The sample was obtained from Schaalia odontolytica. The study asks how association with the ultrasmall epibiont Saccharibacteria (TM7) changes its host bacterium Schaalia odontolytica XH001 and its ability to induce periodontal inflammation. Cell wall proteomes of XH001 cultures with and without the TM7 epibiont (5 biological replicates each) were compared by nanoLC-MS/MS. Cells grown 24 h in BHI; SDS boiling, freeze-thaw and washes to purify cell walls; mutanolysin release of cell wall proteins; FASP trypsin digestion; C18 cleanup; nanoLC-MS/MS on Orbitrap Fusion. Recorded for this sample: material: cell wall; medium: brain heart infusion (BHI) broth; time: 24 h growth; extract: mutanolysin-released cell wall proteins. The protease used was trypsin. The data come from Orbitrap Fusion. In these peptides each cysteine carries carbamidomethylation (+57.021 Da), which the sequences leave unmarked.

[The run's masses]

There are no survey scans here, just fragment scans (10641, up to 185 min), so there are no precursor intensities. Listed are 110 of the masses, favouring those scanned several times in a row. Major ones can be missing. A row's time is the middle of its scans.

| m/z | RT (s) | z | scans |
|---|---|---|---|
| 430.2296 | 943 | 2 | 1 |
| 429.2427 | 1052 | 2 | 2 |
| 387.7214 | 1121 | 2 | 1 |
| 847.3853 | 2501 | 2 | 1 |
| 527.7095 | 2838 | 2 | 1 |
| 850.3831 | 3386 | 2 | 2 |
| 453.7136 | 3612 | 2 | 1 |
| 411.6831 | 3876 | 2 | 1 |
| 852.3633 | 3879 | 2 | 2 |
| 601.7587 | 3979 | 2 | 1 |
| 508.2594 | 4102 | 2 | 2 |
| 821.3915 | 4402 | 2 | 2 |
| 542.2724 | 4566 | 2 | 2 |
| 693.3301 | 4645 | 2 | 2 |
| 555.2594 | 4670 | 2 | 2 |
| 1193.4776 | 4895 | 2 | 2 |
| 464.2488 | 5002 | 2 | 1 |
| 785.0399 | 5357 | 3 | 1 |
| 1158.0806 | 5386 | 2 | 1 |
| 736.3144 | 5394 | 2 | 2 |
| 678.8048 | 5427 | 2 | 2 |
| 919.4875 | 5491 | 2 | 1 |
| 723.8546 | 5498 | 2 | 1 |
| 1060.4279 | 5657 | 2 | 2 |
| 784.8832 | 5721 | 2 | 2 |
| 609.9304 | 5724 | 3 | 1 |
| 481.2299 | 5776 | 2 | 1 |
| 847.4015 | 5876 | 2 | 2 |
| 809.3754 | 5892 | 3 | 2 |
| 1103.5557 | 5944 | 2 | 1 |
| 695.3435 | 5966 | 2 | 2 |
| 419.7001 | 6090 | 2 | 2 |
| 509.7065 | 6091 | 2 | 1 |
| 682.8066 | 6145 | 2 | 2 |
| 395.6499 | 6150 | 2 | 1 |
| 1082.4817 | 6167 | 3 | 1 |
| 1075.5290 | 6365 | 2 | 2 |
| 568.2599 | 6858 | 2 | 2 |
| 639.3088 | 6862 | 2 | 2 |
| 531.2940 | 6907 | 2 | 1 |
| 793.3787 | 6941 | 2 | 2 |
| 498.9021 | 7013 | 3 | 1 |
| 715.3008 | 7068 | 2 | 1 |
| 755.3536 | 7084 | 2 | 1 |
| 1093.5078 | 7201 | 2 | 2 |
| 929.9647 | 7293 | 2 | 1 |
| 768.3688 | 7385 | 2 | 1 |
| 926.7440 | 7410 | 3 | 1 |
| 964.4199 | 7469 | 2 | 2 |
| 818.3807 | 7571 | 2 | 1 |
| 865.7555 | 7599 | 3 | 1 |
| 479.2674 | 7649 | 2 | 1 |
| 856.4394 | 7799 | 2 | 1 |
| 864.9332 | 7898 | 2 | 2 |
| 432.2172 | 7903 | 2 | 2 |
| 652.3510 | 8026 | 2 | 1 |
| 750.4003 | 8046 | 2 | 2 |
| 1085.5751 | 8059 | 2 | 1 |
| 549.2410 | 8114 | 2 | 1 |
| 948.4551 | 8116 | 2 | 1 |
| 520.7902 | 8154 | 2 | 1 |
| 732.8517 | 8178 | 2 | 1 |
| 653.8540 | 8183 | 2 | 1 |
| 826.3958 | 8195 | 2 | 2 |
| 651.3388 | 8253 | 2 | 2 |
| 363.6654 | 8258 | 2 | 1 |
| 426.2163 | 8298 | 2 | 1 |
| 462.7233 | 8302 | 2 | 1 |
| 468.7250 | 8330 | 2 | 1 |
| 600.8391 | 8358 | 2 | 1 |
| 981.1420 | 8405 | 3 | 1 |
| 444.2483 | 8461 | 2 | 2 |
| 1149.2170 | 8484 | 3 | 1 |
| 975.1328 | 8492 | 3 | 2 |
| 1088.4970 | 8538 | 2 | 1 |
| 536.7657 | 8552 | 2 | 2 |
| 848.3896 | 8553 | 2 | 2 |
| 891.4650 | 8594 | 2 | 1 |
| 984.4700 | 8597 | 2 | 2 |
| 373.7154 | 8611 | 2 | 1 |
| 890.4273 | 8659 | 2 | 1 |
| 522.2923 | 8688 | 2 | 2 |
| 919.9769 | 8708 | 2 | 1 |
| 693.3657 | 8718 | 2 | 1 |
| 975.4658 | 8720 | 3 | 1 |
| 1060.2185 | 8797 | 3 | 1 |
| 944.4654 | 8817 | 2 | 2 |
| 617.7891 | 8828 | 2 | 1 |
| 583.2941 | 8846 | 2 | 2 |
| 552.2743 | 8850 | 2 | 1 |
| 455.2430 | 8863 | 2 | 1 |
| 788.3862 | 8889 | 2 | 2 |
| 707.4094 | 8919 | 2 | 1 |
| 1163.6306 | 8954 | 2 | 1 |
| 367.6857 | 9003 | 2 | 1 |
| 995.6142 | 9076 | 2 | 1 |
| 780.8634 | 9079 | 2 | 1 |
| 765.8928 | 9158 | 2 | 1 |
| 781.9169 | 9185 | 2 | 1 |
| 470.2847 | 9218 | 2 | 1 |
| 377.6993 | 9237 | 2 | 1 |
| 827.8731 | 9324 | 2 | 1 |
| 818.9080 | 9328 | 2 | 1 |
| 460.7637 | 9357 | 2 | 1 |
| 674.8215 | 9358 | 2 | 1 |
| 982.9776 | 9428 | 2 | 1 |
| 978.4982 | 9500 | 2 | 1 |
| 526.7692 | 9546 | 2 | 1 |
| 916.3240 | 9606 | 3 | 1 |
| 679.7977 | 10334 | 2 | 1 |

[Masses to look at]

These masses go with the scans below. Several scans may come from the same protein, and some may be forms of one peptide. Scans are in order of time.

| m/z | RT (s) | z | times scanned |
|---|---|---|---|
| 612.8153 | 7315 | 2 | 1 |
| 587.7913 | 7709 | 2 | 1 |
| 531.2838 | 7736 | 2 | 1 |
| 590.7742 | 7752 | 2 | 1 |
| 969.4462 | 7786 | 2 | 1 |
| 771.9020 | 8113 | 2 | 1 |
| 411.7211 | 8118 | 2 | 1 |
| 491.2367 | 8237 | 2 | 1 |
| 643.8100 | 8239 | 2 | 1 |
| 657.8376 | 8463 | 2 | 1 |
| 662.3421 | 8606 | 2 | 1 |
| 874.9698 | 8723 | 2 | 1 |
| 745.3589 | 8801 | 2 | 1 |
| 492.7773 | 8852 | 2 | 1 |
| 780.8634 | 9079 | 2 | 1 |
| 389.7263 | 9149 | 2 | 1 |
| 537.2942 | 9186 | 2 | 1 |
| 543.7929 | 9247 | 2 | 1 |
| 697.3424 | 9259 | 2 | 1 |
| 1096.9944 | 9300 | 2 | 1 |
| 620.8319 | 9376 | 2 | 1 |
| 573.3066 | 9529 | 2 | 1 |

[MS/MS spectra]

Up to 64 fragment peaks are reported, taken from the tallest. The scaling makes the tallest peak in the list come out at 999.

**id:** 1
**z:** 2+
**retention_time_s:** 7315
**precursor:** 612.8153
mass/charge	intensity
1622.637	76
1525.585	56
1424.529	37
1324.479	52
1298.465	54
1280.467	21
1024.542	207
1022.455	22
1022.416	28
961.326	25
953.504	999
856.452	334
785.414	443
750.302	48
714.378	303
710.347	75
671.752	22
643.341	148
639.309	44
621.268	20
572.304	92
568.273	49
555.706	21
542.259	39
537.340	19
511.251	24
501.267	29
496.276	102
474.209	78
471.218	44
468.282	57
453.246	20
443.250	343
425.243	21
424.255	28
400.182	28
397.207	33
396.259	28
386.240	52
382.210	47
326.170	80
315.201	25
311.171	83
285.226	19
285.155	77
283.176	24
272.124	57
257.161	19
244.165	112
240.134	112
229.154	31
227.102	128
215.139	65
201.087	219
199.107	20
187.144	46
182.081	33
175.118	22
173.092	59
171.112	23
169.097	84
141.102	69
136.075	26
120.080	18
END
Peak identities: 244.165 = y2, 315.201 = y3, 386.240 = y4, 501.267 = y5, 572.304 = y6, 643.341 = y7, 714.378 = y8, 785.414 = y9, 856.452 = y10, 953.504 = y11, 1024.542 = y12, 201.087 = b2, 272.124 = b3, 511.251 = b6, 173.092 = a2, 141.102 = int(AP-CO), 169.097 = int(AP), 240.134 = int(APA), 285.155 = int(AAAA), 311.171 = int(APAA), 382.210 = int(PAAAA), 453.246 = int(PAAAAA)
Rank 1: AEAPAAAAADAAPK - near certain, 99%
Protein: Translation initiation factor IF-2 (infB, A0A0V8RRA2)

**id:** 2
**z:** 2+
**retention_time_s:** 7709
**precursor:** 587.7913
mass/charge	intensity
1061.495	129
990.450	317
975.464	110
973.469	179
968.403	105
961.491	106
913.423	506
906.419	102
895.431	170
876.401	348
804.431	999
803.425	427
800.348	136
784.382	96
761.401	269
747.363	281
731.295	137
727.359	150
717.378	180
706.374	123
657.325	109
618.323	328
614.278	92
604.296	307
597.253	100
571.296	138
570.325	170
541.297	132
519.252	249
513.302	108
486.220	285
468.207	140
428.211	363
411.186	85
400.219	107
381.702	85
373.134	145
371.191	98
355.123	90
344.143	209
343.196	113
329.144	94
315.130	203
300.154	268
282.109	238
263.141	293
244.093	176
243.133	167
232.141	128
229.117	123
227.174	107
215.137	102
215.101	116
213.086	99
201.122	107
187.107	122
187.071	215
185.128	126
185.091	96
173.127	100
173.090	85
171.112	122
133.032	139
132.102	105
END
Peak identities: 232.141 = y2, 519.252 = y5, 618.323 = y6, 747.363 = y7, 876.401 = y8, 990.450 = y9, 1061.495 = y10, 185.128 = b2, 428.211 = b4, 411.186 = b4-NH3, 400.219 = a4, 244.093 = int(ADG), 315.130 = int(ANE), 355.123 = int(NEE-H2O), 373.134 = int(NEE)
Rank 1: LANEEVTADGR - near certain, 99%
Protein: Leucine--tRNA ligase (leuS, A0A0V8RSV4)

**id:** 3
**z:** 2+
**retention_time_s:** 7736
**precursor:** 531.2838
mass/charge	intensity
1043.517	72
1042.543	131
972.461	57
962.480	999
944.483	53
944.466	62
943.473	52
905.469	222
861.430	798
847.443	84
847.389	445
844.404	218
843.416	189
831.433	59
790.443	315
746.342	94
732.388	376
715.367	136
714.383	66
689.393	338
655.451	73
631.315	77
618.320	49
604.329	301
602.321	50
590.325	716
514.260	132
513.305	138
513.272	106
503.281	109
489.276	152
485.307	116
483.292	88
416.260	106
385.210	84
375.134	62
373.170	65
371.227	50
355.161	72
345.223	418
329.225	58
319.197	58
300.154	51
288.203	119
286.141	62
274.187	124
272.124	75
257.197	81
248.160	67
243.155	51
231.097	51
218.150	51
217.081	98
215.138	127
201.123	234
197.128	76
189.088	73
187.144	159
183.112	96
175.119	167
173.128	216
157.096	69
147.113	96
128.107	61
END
Peak identities: 175.119 = y1, 274.187 = y2, 489.276 = y4, 590.325 = y5, 689.393 = y6, 790.443 = y7, 905.469 = y8, 962.480 = y9, 157.096 = b2, 272.124 = b3, 373.170 = b4, 944.483 = y9-H2O, 355.161 = b4-H2O
Rank 1: VGDTVTSQVR - near certain, 99%
Protein: Elongation factor 4 (lepA, A0A2I1I0V8)

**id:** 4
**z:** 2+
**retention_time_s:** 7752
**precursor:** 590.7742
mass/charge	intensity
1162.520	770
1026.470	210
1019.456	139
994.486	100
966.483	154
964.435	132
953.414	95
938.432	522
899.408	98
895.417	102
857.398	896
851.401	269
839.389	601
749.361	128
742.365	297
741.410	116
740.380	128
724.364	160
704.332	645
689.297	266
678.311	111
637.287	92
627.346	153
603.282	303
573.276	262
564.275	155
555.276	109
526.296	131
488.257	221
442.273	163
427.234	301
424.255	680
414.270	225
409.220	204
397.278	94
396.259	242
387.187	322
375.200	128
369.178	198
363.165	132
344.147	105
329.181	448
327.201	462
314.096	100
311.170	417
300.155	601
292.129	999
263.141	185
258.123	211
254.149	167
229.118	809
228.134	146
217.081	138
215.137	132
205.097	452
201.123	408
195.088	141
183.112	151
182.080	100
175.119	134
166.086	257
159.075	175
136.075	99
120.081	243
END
Peak identities: 175.119 = y1, 488.257 = y4, 603.282 = y5, 704.332 = y6, 851.401 = y7, 938.432 = y8, 120.081 = immonium F
Rank 1: QNSFTDNAQR - very likely, 85% or another sequence or form - long shot, 15%
Protein: Glutamine-dependent NAD(+) synthetase (nadE, A0A857A922)

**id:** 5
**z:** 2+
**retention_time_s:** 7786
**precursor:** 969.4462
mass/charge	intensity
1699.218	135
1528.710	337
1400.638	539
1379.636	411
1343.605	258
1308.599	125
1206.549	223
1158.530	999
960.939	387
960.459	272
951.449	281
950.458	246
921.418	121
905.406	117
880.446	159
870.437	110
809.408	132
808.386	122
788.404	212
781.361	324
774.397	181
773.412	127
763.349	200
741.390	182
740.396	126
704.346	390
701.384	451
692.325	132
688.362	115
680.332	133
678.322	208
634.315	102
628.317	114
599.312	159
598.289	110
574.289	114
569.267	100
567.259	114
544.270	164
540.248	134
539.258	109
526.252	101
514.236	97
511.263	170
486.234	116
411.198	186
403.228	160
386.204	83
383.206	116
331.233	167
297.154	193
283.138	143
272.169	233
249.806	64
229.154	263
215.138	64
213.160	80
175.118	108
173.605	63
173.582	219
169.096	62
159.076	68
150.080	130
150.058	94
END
Peak identities: 175.118 = y1, 272.169 = y2, 704.346 = y8, 283.138 = b4, 411.198 = b6, 539.258 = b8, 781.361 = b12, 692.325 = b11-H2O, 763.349 = b12-H2O, 383.206 = a6, 511.263 = a8, 960.459 = parent-H2O++, 960.939 = parent-NH3++, 297.154 = int(APQ)
Rank 1: PGGAGAGAGGGAPQNNGGGFGGPR - very likely, 85% or another sequence or form - long shot, 15%
Protein: Translation initiation factor IF-2 (infB, A0A0V8RRA2)

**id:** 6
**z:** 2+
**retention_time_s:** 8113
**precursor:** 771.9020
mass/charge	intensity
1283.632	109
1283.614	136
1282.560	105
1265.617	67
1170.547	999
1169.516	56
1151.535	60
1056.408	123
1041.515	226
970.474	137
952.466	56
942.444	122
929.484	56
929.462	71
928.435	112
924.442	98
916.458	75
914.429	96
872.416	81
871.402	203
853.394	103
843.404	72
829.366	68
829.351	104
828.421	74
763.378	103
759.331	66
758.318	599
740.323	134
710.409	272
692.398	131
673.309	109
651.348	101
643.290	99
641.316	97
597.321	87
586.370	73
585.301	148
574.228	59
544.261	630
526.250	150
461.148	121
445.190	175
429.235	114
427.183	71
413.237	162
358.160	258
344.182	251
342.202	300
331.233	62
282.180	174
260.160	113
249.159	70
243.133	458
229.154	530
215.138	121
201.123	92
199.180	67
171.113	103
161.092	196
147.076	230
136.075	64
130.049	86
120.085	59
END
Peak identities: 161.092 = y2, 260.160 = y3, 243.133 = b2, 342.202 = b3, 413.237 = b4, 597.321 = b6, 710.409 = b7, 1170.547 = b11, 1283.632 = b12, 692.398 = b7-H2O, 1265.617 = b12-H2O, 215.138 = a2, 763.378 = parent-NH3++, 358.160 = int(EDL), 461.148 = int(SEED), 643.290 = int(PSISEE)
Rank 1: IEVAPSISEEDLVAA - near certain, 99%
Protein: Leucine--tRNA ligase (leuS, A0A0V8RSV4)

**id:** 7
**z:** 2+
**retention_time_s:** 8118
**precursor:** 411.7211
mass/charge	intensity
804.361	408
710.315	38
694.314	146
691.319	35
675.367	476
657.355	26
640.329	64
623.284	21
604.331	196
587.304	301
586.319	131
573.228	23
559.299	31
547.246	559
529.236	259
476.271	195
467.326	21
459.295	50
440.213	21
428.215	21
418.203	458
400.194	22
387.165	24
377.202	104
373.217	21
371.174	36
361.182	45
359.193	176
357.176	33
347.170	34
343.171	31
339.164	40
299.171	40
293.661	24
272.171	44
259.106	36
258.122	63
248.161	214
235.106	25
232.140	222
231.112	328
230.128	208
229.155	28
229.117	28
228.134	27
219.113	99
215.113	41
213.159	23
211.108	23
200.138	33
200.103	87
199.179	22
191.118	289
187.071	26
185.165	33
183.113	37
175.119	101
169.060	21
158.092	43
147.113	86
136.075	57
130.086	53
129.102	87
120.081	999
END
Peak identities: 147.113 = y1, 248.161 = y2, 377.202 = y3, 476.271 = y4, 604.331 = y5, 675.367 = y6, 219.113 = b2, 347.170 = b3, 129.102 = y1-H2O, 130.086 = y1-NH3, 359.193 = y3-H2O, 230.128 = y4-NH3++, 586.319 = y5-H2O, 587.304 = y5-NH3, 293.661 = y5-H2O++, 657.355 = y6-H2O, 191.118 = a2, 200.103 = int(AQ), 200.138 = int(QV-CO), 211.108 = int(VE-H2O), 228.134 = int(QV), 229.117 = int(VE), 299.171 = int(AQV), 339.164 = int(QVE-H2O), 357.176 = int(QVE), 428.215 = int(AQVE), 120.081 = immonium F
Rank 1: FAQVETK - near certain, 99%
Protein: Amidohydrolase family protein (FOC40_07275, A0A857A7V7)

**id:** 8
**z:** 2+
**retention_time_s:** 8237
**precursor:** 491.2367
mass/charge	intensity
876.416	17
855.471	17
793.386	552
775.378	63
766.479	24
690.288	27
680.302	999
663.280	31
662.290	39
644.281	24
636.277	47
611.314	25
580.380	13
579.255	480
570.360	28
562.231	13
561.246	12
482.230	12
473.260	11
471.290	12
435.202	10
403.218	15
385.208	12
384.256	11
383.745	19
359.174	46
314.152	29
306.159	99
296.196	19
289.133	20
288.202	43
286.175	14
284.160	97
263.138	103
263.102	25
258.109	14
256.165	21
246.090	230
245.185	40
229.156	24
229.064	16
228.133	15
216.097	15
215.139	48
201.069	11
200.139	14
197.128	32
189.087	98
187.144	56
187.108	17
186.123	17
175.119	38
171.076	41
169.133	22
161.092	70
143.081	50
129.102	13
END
Peak identities: 175.119 = y1, 306.159 = y2, 435.202 = y3, 579.255 = y5, 680.302 = y6, 793.386 = y7, 189.087 = b2, 403.218 = b4, 289.133 = y2-NH3, 561.246 = y5-H2O, 562.231 = y5-NH3, 662.290 = y6-H2O, 663.280 = y6-NH3, 775.378 = y7-H2O, 876.416 = y8-H2O, 171.076 = b2-H2O, 284.160 = b3-H2O, 385.208 = b4-H2O, 161.092 = a2, 482.230 = parent-H2O++, 187.144 = int(TI-CO), 197.128 = int(TI-H2O), 215.139 = int(TI)
Rank 1: STITSGEMR - near certain, 99%
Protein: Large ribosomal subunit protein bL31 (rpmE, A0A6N2T6F2)

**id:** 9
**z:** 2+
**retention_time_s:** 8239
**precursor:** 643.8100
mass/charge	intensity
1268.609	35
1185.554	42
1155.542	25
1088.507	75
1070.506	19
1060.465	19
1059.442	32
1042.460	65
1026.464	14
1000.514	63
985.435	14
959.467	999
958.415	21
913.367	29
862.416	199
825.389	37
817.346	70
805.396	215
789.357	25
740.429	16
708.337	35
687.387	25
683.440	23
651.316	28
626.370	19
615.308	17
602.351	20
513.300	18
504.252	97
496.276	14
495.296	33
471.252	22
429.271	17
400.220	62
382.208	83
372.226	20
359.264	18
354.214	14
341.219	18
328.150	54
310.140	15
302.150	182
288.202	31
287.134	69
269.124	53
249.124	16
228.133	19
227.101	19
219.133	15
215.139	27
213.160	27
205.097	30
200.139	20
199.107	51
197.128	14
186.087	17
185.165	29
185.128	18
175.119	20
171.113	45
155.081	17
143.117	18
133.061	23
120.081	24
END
Peak identities: 175.119 = y1, 504.252 = y6, 651.316 = y7, 708.337 = y8, 805.396 = y9, 862.416 = y10, 959.467 = y11, 1088.507 = y12, 1185.554 = y13, 199.107 = b2, 328.150 = b3, 1070.506 = y12-H2O, 310.140 = b3-H2O, 171.113 = a2, 155.081 = int(PG), 186.087 = int(GGA), 205.097 = int(GF), 227.101 = int(PE), 302.150 = int(PGF), 120.081 = immonium F
Rank 1: TPEPGPGFGGGASR - near certain, 99%
Protein: Ribonuclease H (rnhA, A0A2I1HYU5)

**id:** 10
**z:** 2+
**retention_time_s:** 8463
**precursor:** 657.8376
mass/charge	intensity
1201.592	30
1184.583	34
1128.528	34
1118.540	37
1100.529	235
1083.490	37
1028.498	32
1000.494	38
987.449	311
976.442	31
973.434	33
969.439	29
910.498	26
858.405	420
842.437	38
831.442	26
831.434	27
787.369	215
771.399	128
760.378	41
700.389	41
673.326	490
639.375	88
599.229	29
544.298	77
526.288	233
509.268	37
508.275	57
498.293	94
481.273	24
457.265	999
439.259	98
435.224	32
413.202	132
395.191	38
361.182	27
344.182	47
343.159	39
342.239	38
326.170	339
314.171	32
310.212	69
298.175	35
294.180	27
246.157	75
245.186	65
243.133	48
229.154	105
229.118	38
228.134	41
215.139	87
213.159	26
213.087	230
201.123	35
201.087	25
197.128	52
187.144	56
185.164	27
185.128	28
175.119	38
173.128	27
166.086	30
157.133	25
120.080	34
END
Peak identities: 175.119 = y1, 246.157 = y2, 361.182 = y3, 673.326 = y6, 787.369 = y7, 858.405 = y8, 987.449 = y9, 1100.529 = y10, 215.139 = b2, 457.265 = b4, 969.439 = y9-H2O, 197.128 = b2-H2O, 310.212 = b3-H2O, 439.259 = b4-H2O, 187.144 = a2, 201.087 = int(EA), 243.133 = int(LE), 314.171 = int(LEA), 326.170 = int(TLE-H2O), 344.182 = int(TLE)
Rank 1: LTLEANPNTDAR - near certain, 99%
Protein: Translation initiation factor IF-2 (infB, A0A0V8RRA2)

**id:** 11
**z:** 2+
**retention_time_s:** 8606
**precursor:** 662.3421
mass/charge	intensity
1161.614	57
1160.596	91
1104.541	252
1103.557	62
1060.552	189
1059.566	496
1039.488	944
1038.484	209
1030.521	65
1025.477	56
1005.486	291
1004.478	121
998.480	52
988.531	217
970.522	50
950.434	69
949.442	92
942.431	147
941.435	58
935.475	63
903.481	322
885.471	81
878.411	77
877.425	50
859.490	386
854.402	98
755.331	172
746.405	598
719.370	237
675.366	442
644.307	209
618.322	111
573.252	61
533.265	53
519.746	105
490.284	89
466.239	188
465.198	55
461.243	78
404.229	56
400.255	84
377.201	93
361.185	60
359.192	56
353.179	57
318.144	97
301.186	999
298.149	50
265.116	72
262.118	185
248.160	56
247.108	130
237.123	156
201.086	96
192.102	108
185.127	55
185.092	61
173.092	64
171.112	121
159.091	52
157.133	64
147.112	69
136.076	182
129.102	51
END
Peak identities: 147.112 = y1, 248.160 = y2, 377.201 = y3, 490.284 = y4, 675.366 = y6, 746.405 = y7, 859.490 = y8, 988.531 = y9, 1059.566 = y10, 1160.596 = y11, 265.116 = b2, 465.198 = b4, 129.102 = y1-H2O, 359.192 = y3-H2O, 970.522 = y9-H2O, 247.108 = b2-H2O, 318.144 = b3-H2O, 237.123 = a2, 136.076 = immonium Y
Rank 1: YTAELAGQIETK - near certain, 99%
Protein: Leucine--tRNA ligase (leuS, A0A0V8RSV4)

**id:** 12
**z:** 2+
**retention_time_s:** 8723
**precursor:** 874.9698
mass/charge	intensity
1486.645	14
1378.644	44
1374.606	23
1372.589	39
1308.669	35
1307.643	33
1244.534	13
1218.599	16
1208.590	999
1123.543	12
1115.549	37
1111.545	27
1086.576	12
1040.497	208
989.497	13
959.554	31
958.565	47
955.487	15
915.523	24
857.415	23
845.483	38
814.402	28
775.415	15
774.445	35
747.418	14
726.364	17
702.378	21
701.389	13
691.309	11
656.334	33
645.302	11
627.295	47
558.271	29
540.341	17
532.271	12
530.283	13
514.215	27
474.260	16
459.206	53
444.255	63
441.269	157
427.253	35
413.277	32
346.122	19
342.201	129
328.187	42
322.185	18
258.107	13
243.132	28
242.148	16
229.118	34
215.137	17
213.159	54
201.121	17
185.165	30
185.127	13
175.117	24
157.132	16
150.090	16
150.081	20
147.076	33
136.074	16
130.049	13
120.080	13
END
Peak identities: 175.117 = y1, 444.255 = y4, 656.334 = y6, 814.402 = y8, 1040.497 = y10, 1208.590 = y12, 1307.643 = y13, 213.159 = b2, 342.201 = b3, 441.269 = b4, 540.341 = b5, 185.165 = a2, 413.277 = a4, 201.121 = int(VE-CO), 229.118 = int(VE), 328.187 = int(VEV), 427.253 = int(VEVV)
Rank 1: IVEVVPAPEGTPDAPTR picked at isotope +1 - near certain, 99%
Protein: Elongation factor 4 (lepA, A0A2I1I0V8)

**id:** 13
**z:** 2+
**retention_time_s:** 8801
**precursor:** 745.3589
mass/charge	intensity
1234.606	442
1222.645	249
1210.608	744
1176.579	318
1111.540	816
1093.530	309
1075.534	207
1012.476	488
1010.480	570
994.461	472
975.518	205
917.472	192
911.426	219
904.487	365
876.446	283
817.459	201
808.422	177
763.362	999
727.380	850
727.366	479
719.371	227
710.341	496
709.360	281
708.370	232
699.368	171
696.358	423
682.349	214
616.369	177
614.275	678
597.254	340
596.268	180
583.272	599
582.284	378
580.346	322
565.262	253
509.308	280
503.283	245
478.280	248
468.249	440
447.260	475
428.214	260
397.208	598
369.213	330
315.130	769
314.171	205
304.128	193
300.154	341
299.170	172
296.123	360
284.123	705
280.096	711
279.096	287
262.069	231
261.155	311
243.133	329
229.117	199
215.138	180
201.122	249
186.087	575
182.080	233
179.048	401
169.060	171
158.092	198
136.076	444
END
Peak identities: 179.048 = y1, 280.096 = y2, 911.426 = b8, 1012.476 = b9, 1111.540 = b10, 1210.608 = b11, 994.461 = b9-H2O, 1093.530 = b10-H2O, 136.076 = immonium Y
Rank 1: GIHPEYVDTVVTC - likely, 75% or another sequence or form - long shot, 25%
Protein: Large ribosomal subunit protein bL31 (rpmE, A0A6N2T6F2), if the peptide is right

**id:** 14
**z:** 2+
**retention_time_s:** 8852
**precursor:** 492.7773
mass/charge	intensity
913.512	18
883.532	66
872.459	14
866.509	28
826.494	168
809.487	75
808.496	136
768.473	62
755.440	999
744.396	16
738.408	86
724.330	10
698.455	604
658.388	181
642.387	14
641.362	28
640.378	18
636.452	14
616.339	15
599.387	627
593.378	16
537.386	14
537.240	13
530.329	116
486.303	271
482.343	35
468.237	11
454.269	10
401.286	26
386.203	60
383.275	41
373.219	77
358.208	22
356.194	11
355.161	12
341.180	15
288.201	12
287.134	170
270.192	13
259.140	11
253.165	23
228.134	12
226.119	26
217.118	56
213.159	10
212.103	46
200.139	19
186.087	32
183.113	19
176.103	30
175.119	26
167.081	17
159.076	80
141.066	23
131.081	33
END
Peak identities: 175.119 = y1, 288.201 = y2, 401.286 = y3, 530.329 = y4, 658.388 = y5, 755.440 = y6, 913.512 = y8, 159.076 = b2, 270.192 = y2-H2O, 383.275 = y3-H2O, 640.378 = y5-H2O, 641.362 = y5-NH3, 738.408 = y6-NH3, 141.066 = b2-H2O, 212.103 = b3-H2O, 131.081 = a2, 226.119 = int(PQ), 355.161 = int(PQE)
Rank 1: ASAPQEILR - near certain, 99%
Protein: glutamine synthetase (APY09_00270, A0A0V8RXP5)

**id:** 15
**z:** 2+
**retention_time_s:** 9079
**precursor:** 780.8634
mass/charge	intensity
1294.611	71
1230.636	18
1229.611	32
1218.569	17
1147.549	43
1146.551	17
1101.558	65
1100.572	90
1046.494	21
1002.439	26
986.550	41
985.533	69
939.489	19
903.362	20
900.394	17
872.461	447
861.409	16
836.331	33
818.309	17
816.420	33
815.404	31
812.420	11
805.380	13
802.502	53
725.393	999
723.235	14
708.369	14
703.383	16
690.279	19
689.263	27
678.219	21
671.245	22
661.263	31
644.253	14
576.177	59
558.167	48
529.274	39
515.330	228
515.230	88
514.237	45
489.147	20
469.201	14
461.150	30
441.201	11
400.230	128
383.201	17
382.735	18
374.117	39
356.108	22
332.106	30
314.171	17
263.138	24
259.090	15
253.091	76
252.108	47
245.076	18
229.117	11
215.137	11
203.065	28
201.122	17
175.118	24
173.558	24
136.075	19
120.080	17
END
Peak identities: 175.118 = y1, 400.230 = y3, 529.274 = y4, 725.393 = y6, 872.461 = y7, 985.533 = y8, 1100.572 = y9, 1229.611 = y10, 203.065 = b2, 332.106 = b3, 461.150 = b4, 576.177 = b5, 689.263 = b6, 836.331 = b7, 383.201 = y3-NH3, 708.369 = y6-NH3, 558.167 = b5-H2O, 671.245 = b6-H2O, 818.309 = b7-H2O, 661.263 = a6, 201.122 = int(DL-CO), 229.117 = int(DL), 245.076 = int(DE), 259.090 = int(EE), 356.108 = int(DEE-H2O), 374.117 = int(DEE), 489.147 = int(DEED), 120.080 = immonium F
Rank 1: SDEEDLFPVEPQR - near certain, 99%
Protein: glutamine synthetase (APY09_00270, A0A0V8RXP5)

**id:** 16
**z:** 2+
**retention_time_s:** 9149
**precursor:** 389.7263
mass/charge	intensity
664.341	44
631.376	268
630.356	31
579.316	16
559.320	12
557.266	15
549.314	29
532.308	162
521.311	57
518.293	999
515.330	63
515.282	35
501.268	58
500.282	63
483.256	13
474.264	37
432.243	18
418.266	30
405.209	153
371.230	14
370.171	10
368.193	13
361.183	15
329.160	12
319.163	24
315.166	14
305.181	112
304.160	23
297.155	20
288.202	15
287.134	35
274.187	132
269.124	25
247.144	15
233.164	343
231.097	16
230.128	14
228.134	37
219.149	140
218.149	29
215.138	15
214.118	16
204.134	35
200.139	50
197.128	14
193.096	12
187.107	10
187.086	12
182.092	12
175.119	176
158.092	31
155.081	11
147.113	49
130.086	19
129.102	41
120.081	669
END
Peak identities: 147.113 = y1, 218.149 = y2, 305.181 = y3, 418.266 = y4, 532.308 = y5, 631.376 = y6, 247.144 = b2, 361.183 = b3, 129.102 = y1-H2O, 130.086 = y1-NH3, 200.139 = y2-H2O, 515.282 = y5-NH3, 219.149 = a2, 297.155 = int(NIS-H2O), 315.166 = int(NIS), 120.081 = immonium F
Rank 1: FVNISAK - near certain, 99%
Protein: Translation initiation factor IF-2 (infB, A0A0V8RRA2)

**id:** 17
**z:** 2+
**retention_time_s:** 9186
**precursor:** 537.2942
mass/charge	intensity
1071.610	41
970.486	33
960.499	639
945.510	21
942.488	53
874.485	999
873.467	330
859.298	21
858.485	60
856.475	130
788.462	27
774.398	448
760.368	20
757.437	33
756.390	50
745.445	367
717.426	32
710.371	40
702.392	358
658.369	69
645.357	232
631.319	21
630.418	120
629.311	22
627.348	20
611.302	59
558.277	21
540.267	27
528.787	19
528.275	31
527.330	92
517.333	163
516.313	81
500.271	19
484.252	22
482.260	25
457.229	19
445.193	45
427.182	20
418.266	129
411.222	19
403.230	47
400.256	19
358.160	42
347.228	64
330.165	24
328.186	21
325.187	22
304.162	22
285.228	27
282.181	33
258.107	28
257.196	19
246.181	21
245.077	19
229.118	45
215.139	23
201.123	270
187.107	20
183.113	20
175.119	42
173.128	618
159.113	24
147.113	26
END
Peak identities: 175.119 = y1, 304.162 = y2, 403.230 = y3, 516.313 = y4, 645.357 = y5, 774.398 = y6, 873.467 = y7, 960.499 = y8, 201.123 = b2, 558.277 = b5, 627.348 = y5-H2O, 756.390 = y6-H2O, 942.488 = y8-H2O, 183.113 = b2-H2O, 282.181 = b3-H2O, 411.222 = b4-H2O, 540.267 = b5-H2O, 173.128 = a2, 528.787 = parent-NH3++, 159.113 = int(SV-CO), 187.107 = int(SV), 229.118 = int(VE), 358.160 = int(VEE), 445.193 = int(SVEE)
Rank 1: ISVEELVER - near certain, 99%
Protein: glutamine synthetase (APY09_00270, A0A0V8RXP5)

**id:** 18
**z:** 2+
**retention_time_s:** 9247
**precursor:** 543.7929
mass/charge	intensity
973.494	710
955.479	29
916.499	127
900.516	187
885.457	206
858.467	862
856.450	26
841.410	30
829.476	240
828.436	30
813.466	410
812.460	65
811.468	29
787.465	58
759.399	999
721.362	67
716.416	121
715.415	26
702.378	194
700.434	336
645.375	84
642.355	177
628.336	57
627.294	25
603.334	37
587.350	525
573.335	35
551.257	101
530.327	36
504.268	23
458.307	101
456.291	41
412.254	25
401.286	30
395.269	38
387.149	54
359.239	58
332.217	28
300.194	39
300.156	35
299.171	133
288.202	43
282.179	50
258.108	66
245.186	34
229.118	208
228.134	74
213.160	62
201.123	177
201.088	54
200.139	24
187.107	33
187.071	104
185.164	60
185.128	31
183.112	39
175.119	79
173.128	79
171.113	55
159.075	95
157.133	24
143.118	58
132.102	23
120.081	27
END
Peak identities: 175.119 = y1, 288.202 = y2, 359.239 = y3, 458.307 = y4, 587.350 = y5, 702.378 = y6, 759.399 = y7, 858.467 = y8, 973.494 = y9, 229.118 = b2, 955.479 = y9-H2O, 201.123 = a2, 300.194 = a3, 143.118 = int(VA-CO), 157.133 = int(AL-CO), 171.113 = int(VA), 185.128 = int(AL), 300.156 = int(EVA), 387.149 = int(DVGD)
Rank 1: IDVGDEVALR - near certain, 99%
Protein: Translation initiation factor IF-2 (infB, A0A0V8RRA2)

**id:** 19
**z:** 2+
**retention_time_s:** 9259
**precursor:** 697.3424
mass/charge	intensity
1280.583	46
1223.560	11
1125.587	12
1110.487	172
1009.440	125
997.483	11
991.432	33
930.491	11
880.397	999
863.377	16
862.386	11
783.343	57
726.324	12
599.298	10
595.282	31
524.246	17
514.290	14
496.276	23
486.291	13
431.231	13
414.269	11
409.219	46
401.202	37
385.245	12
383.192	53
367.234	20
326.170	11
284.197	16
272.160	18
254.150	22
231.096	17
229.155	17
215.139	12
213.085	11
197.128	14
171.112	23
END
Peak identities: 409.219 = y3, 524.246 = y4, 595.282 = y5, 726.324 = y6, 783.343 = y7, 880.397 = y8, 1009.440 = y9, 1110.487 = y10, 1223.560 = y11, 1280.583 = y12, 171.112 = b2, 284.197 = b3, 385.245 = b4, 514.290 = b5, 862.386 = y8-H2O, 863.377 = y8-NH3, 991.432 = y9-H2O, 367.234 = b4-H2O, 496.276 = b5-H2O, 486.291 = a5, 197.128 = int(LT-H2O), 213.085 = int(TE-H2O), 215.139 = int(LT), 231.096 = int(TE), 254.150 = int(GLT-H2O), 272.160 = int(GLT), 401.202 = int(GLTE)
Rank 1: IGLTEPGMADYAR - near certain, 99%
Protein: glutamine synthetase (APY09_00270, A0A0V8RXP5)

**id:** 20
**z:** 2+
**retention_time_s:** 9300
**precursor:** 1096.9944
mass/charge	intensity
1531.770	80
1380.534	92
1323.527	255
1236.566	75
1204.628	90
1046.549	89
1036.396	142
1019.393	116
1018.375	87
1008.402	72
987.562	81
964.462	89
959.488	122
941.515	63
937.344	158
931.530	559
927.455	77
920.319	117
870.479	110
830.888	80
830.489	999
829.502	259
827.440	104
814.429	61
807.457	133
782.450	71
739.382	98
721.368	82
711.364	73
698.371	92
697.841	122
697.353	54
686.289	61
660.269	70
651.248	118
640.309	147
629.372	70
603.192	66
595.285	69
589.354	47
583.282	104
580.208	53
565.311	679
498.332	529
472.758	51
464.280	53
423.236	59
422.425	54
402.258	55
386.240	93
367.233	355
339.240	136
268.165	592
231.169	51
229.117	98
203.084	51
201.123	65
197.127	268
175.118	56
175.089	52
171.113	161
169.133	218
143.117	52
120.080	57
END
Peak identities: 231.169 = y2, 498.332 = y5, 629.372 = y6, 870.479 = y9, 941.515 = y10, 203.084 = b2, 580.208 = b5, 651.248 = b6, 937.344 = b9, 1036.396 = b10, 1323.527 = b13, 1380.534 = b14, 920.319 = b9-NH3, 1018.375 = b10-H2O, 1019.393 = b10-NH3, 175.089 = a2, 268.165 = int(PVA), 367.233 = int(PVAV), 120.080 = immonium F
Rank 1: AMFDDAGNDVSEAGPSMPVAVL - near certain, 99%
Protein: Translation initiation factor IF-2 (infB, A0A0V8RRA2)

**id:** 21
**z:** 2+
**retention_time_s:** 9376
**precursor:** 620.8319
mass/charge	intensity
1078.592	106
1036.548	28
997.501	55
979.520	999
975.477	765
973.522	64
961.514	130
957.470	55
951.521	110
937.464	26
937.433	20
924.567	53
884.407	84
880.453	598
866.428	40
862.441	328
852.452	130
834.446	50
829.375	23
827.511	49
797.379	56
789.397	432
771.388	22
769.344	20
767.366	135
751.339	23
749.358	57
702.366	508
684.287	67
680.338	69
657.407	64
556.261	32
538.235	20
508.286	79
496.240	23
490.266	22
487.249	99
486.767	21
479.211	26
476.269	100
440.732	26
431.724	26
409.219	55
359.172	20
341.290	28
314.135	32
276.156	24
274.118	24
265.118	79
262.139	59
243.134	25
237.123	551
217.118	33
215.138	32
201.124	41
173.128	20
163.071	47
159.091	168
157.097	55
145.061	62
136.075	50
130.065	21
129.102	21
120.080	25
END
Peak identities: 163.071 = y2, 262.139 = y3, 409.219 = b4, 508.286 = b5, 680.338 = b7, 767.366 = b8, 880.453 = b9, 440.732 = b9++, 979.520 = b10, 490.266 = b10++, 1078.592 = b11, 145.061 = y2-H2O, 749.358 = b8-H2O, 862.441 = b9-H2O, 431.724 = b9-H2O++, 961.514 = b10-H2O, 852.452 = a9, 951.521 = a10
Rank 1: GTLHVGDSLVVGS - near certain, 99%
Protein: Translation initiation factor IF-2 (infB, A0A0V8RRA2)

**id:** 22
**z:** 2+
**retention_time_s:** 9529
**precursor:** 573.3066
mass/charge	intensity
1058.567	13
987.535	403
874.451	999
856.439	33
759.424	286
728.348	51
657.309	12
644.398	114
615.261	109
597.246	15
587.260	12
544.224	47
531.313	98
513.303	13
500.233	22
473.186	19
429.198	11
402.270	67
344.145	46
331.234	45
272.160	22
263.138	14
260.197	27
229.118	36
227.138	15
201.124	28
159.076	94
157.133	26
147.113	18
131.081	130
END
Peak identities: 147.113 = y1, 260.197 = y2, 331.234 = y3, 402.270 = y4, 531.313 = y5, 644.398 = y6, 759.424 = y7, 874.451 = y8, 987.535 = y9, 1058.567 = y10, 159.076 = b2, 272.160 = b3, 513.303 = y5-H2O, 856.439 = y8-H2O, 131.081 = a2, 201.124 = int(ID-CO), 229.118 = int(ID), 344.145 = int(IDD), 429.198 = int(DIEA), 473.186 = int(DDIE)
Rank 1: SAIDDIEAALK - near certain, 99%
Protein: Translation initiation factor IF-2 (infB, A0A0V8RRA2)

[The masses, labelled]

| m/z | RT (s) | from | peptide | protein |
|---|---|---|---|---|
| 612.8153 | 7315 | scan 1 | AEAPAAAAADAAPK | infB |
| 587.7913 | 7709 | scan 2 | LANEEVTADGR | leuS |
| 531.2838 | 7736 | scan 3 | VGDTVTSQVR | lepA |
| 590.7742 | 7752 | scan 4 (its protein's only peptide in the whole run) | QNSFTDNAQR | nadE (rests on one peptide) |
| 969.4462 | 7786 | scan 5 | PGGAGAGAGGGAPQNNGGGFGGPR | infB |
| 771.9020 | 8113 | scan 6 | IEVAPSISEEDLVAA | leuS |
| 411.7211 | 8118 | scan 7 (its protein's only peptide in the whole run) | FAQVETK | Amidohydrolase family protein (A0A857A7V7) (rests on one peptide) |
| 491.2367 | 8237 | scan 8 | STITSGEMR | rpmE |
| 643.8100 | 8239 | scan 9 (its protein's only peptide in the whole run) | TPEPGPGFGGGASR | rnhA (rests on one peptide) |
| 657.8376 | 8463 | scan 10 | LTLEANPNTDAR | infB |
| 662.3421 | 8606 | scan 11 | YTAELAGQIETK | leuS |
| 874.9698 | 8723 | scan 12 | IVEVVPAPEGTPDAPTR picked at isotope +1 | lepA |
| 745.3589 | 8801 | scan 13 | GIHPEYVDTVVTC (uncertain) | rpmE, if the peptide is right |
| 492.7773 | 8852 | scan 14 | ASAPQEILR | glutamine synthetase (A0A0V8RXP5) |
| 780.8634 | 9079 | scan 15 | SDEEDLFPVEPQR | glutamine synthetase (A0A0V8RXP5) |
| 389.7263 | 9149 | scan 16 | FVNISAK | infB |
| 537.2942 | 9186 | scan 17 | ISVEELVER | glutamine synthetase (A0A0V8RXP5) |
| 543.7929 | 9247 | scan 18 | IDVGDEVALR | infB |
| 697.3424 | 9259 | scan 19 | IGLTEPGMADYAR | glutamine synthetase (A0A0V8RXP5) |
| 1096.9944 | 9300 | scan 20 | AMFDDAGNDVSEAGPSMPVAVL | infB |
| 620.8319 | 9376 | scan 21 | GTLHVGDSLVVGS | infB |
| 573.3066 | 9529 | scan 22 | SAIDDIEAALK | infB |

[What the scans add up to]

- Scans 1, 5, 10, 16, 18, 20, 21 and 22: 8 peptides of Translation initiation factor IF-2 (infB, A0A0V8RRA2). These scans cover residues 85-98, 260-283, 573-579, 599-610, 633-645, 652-673, 756-765 and 819-829 of its 934 residues.
- Scans 2, 6 and 11: 3 peptides of Leucine--tRNA ligase (leuS, A0A0V8RSV4). These scans cover residues 13-24, 240-250 and 929-943 of its 976 residues.
- Scans 3 and 12: 2 peptides of Elongation factor 4 (lepA, A0A2I1I0V8). These scans cover residues 193-209 and 287-296 of its 618 residues.
- Scans 14, 15, 17 and 19: 4 peptides of glutamine synthetase (APY09_00270, A0A0V8RXP5). These scans cover residues 127-135, 161-173, 402-414 and 484-492 of its 497 residues.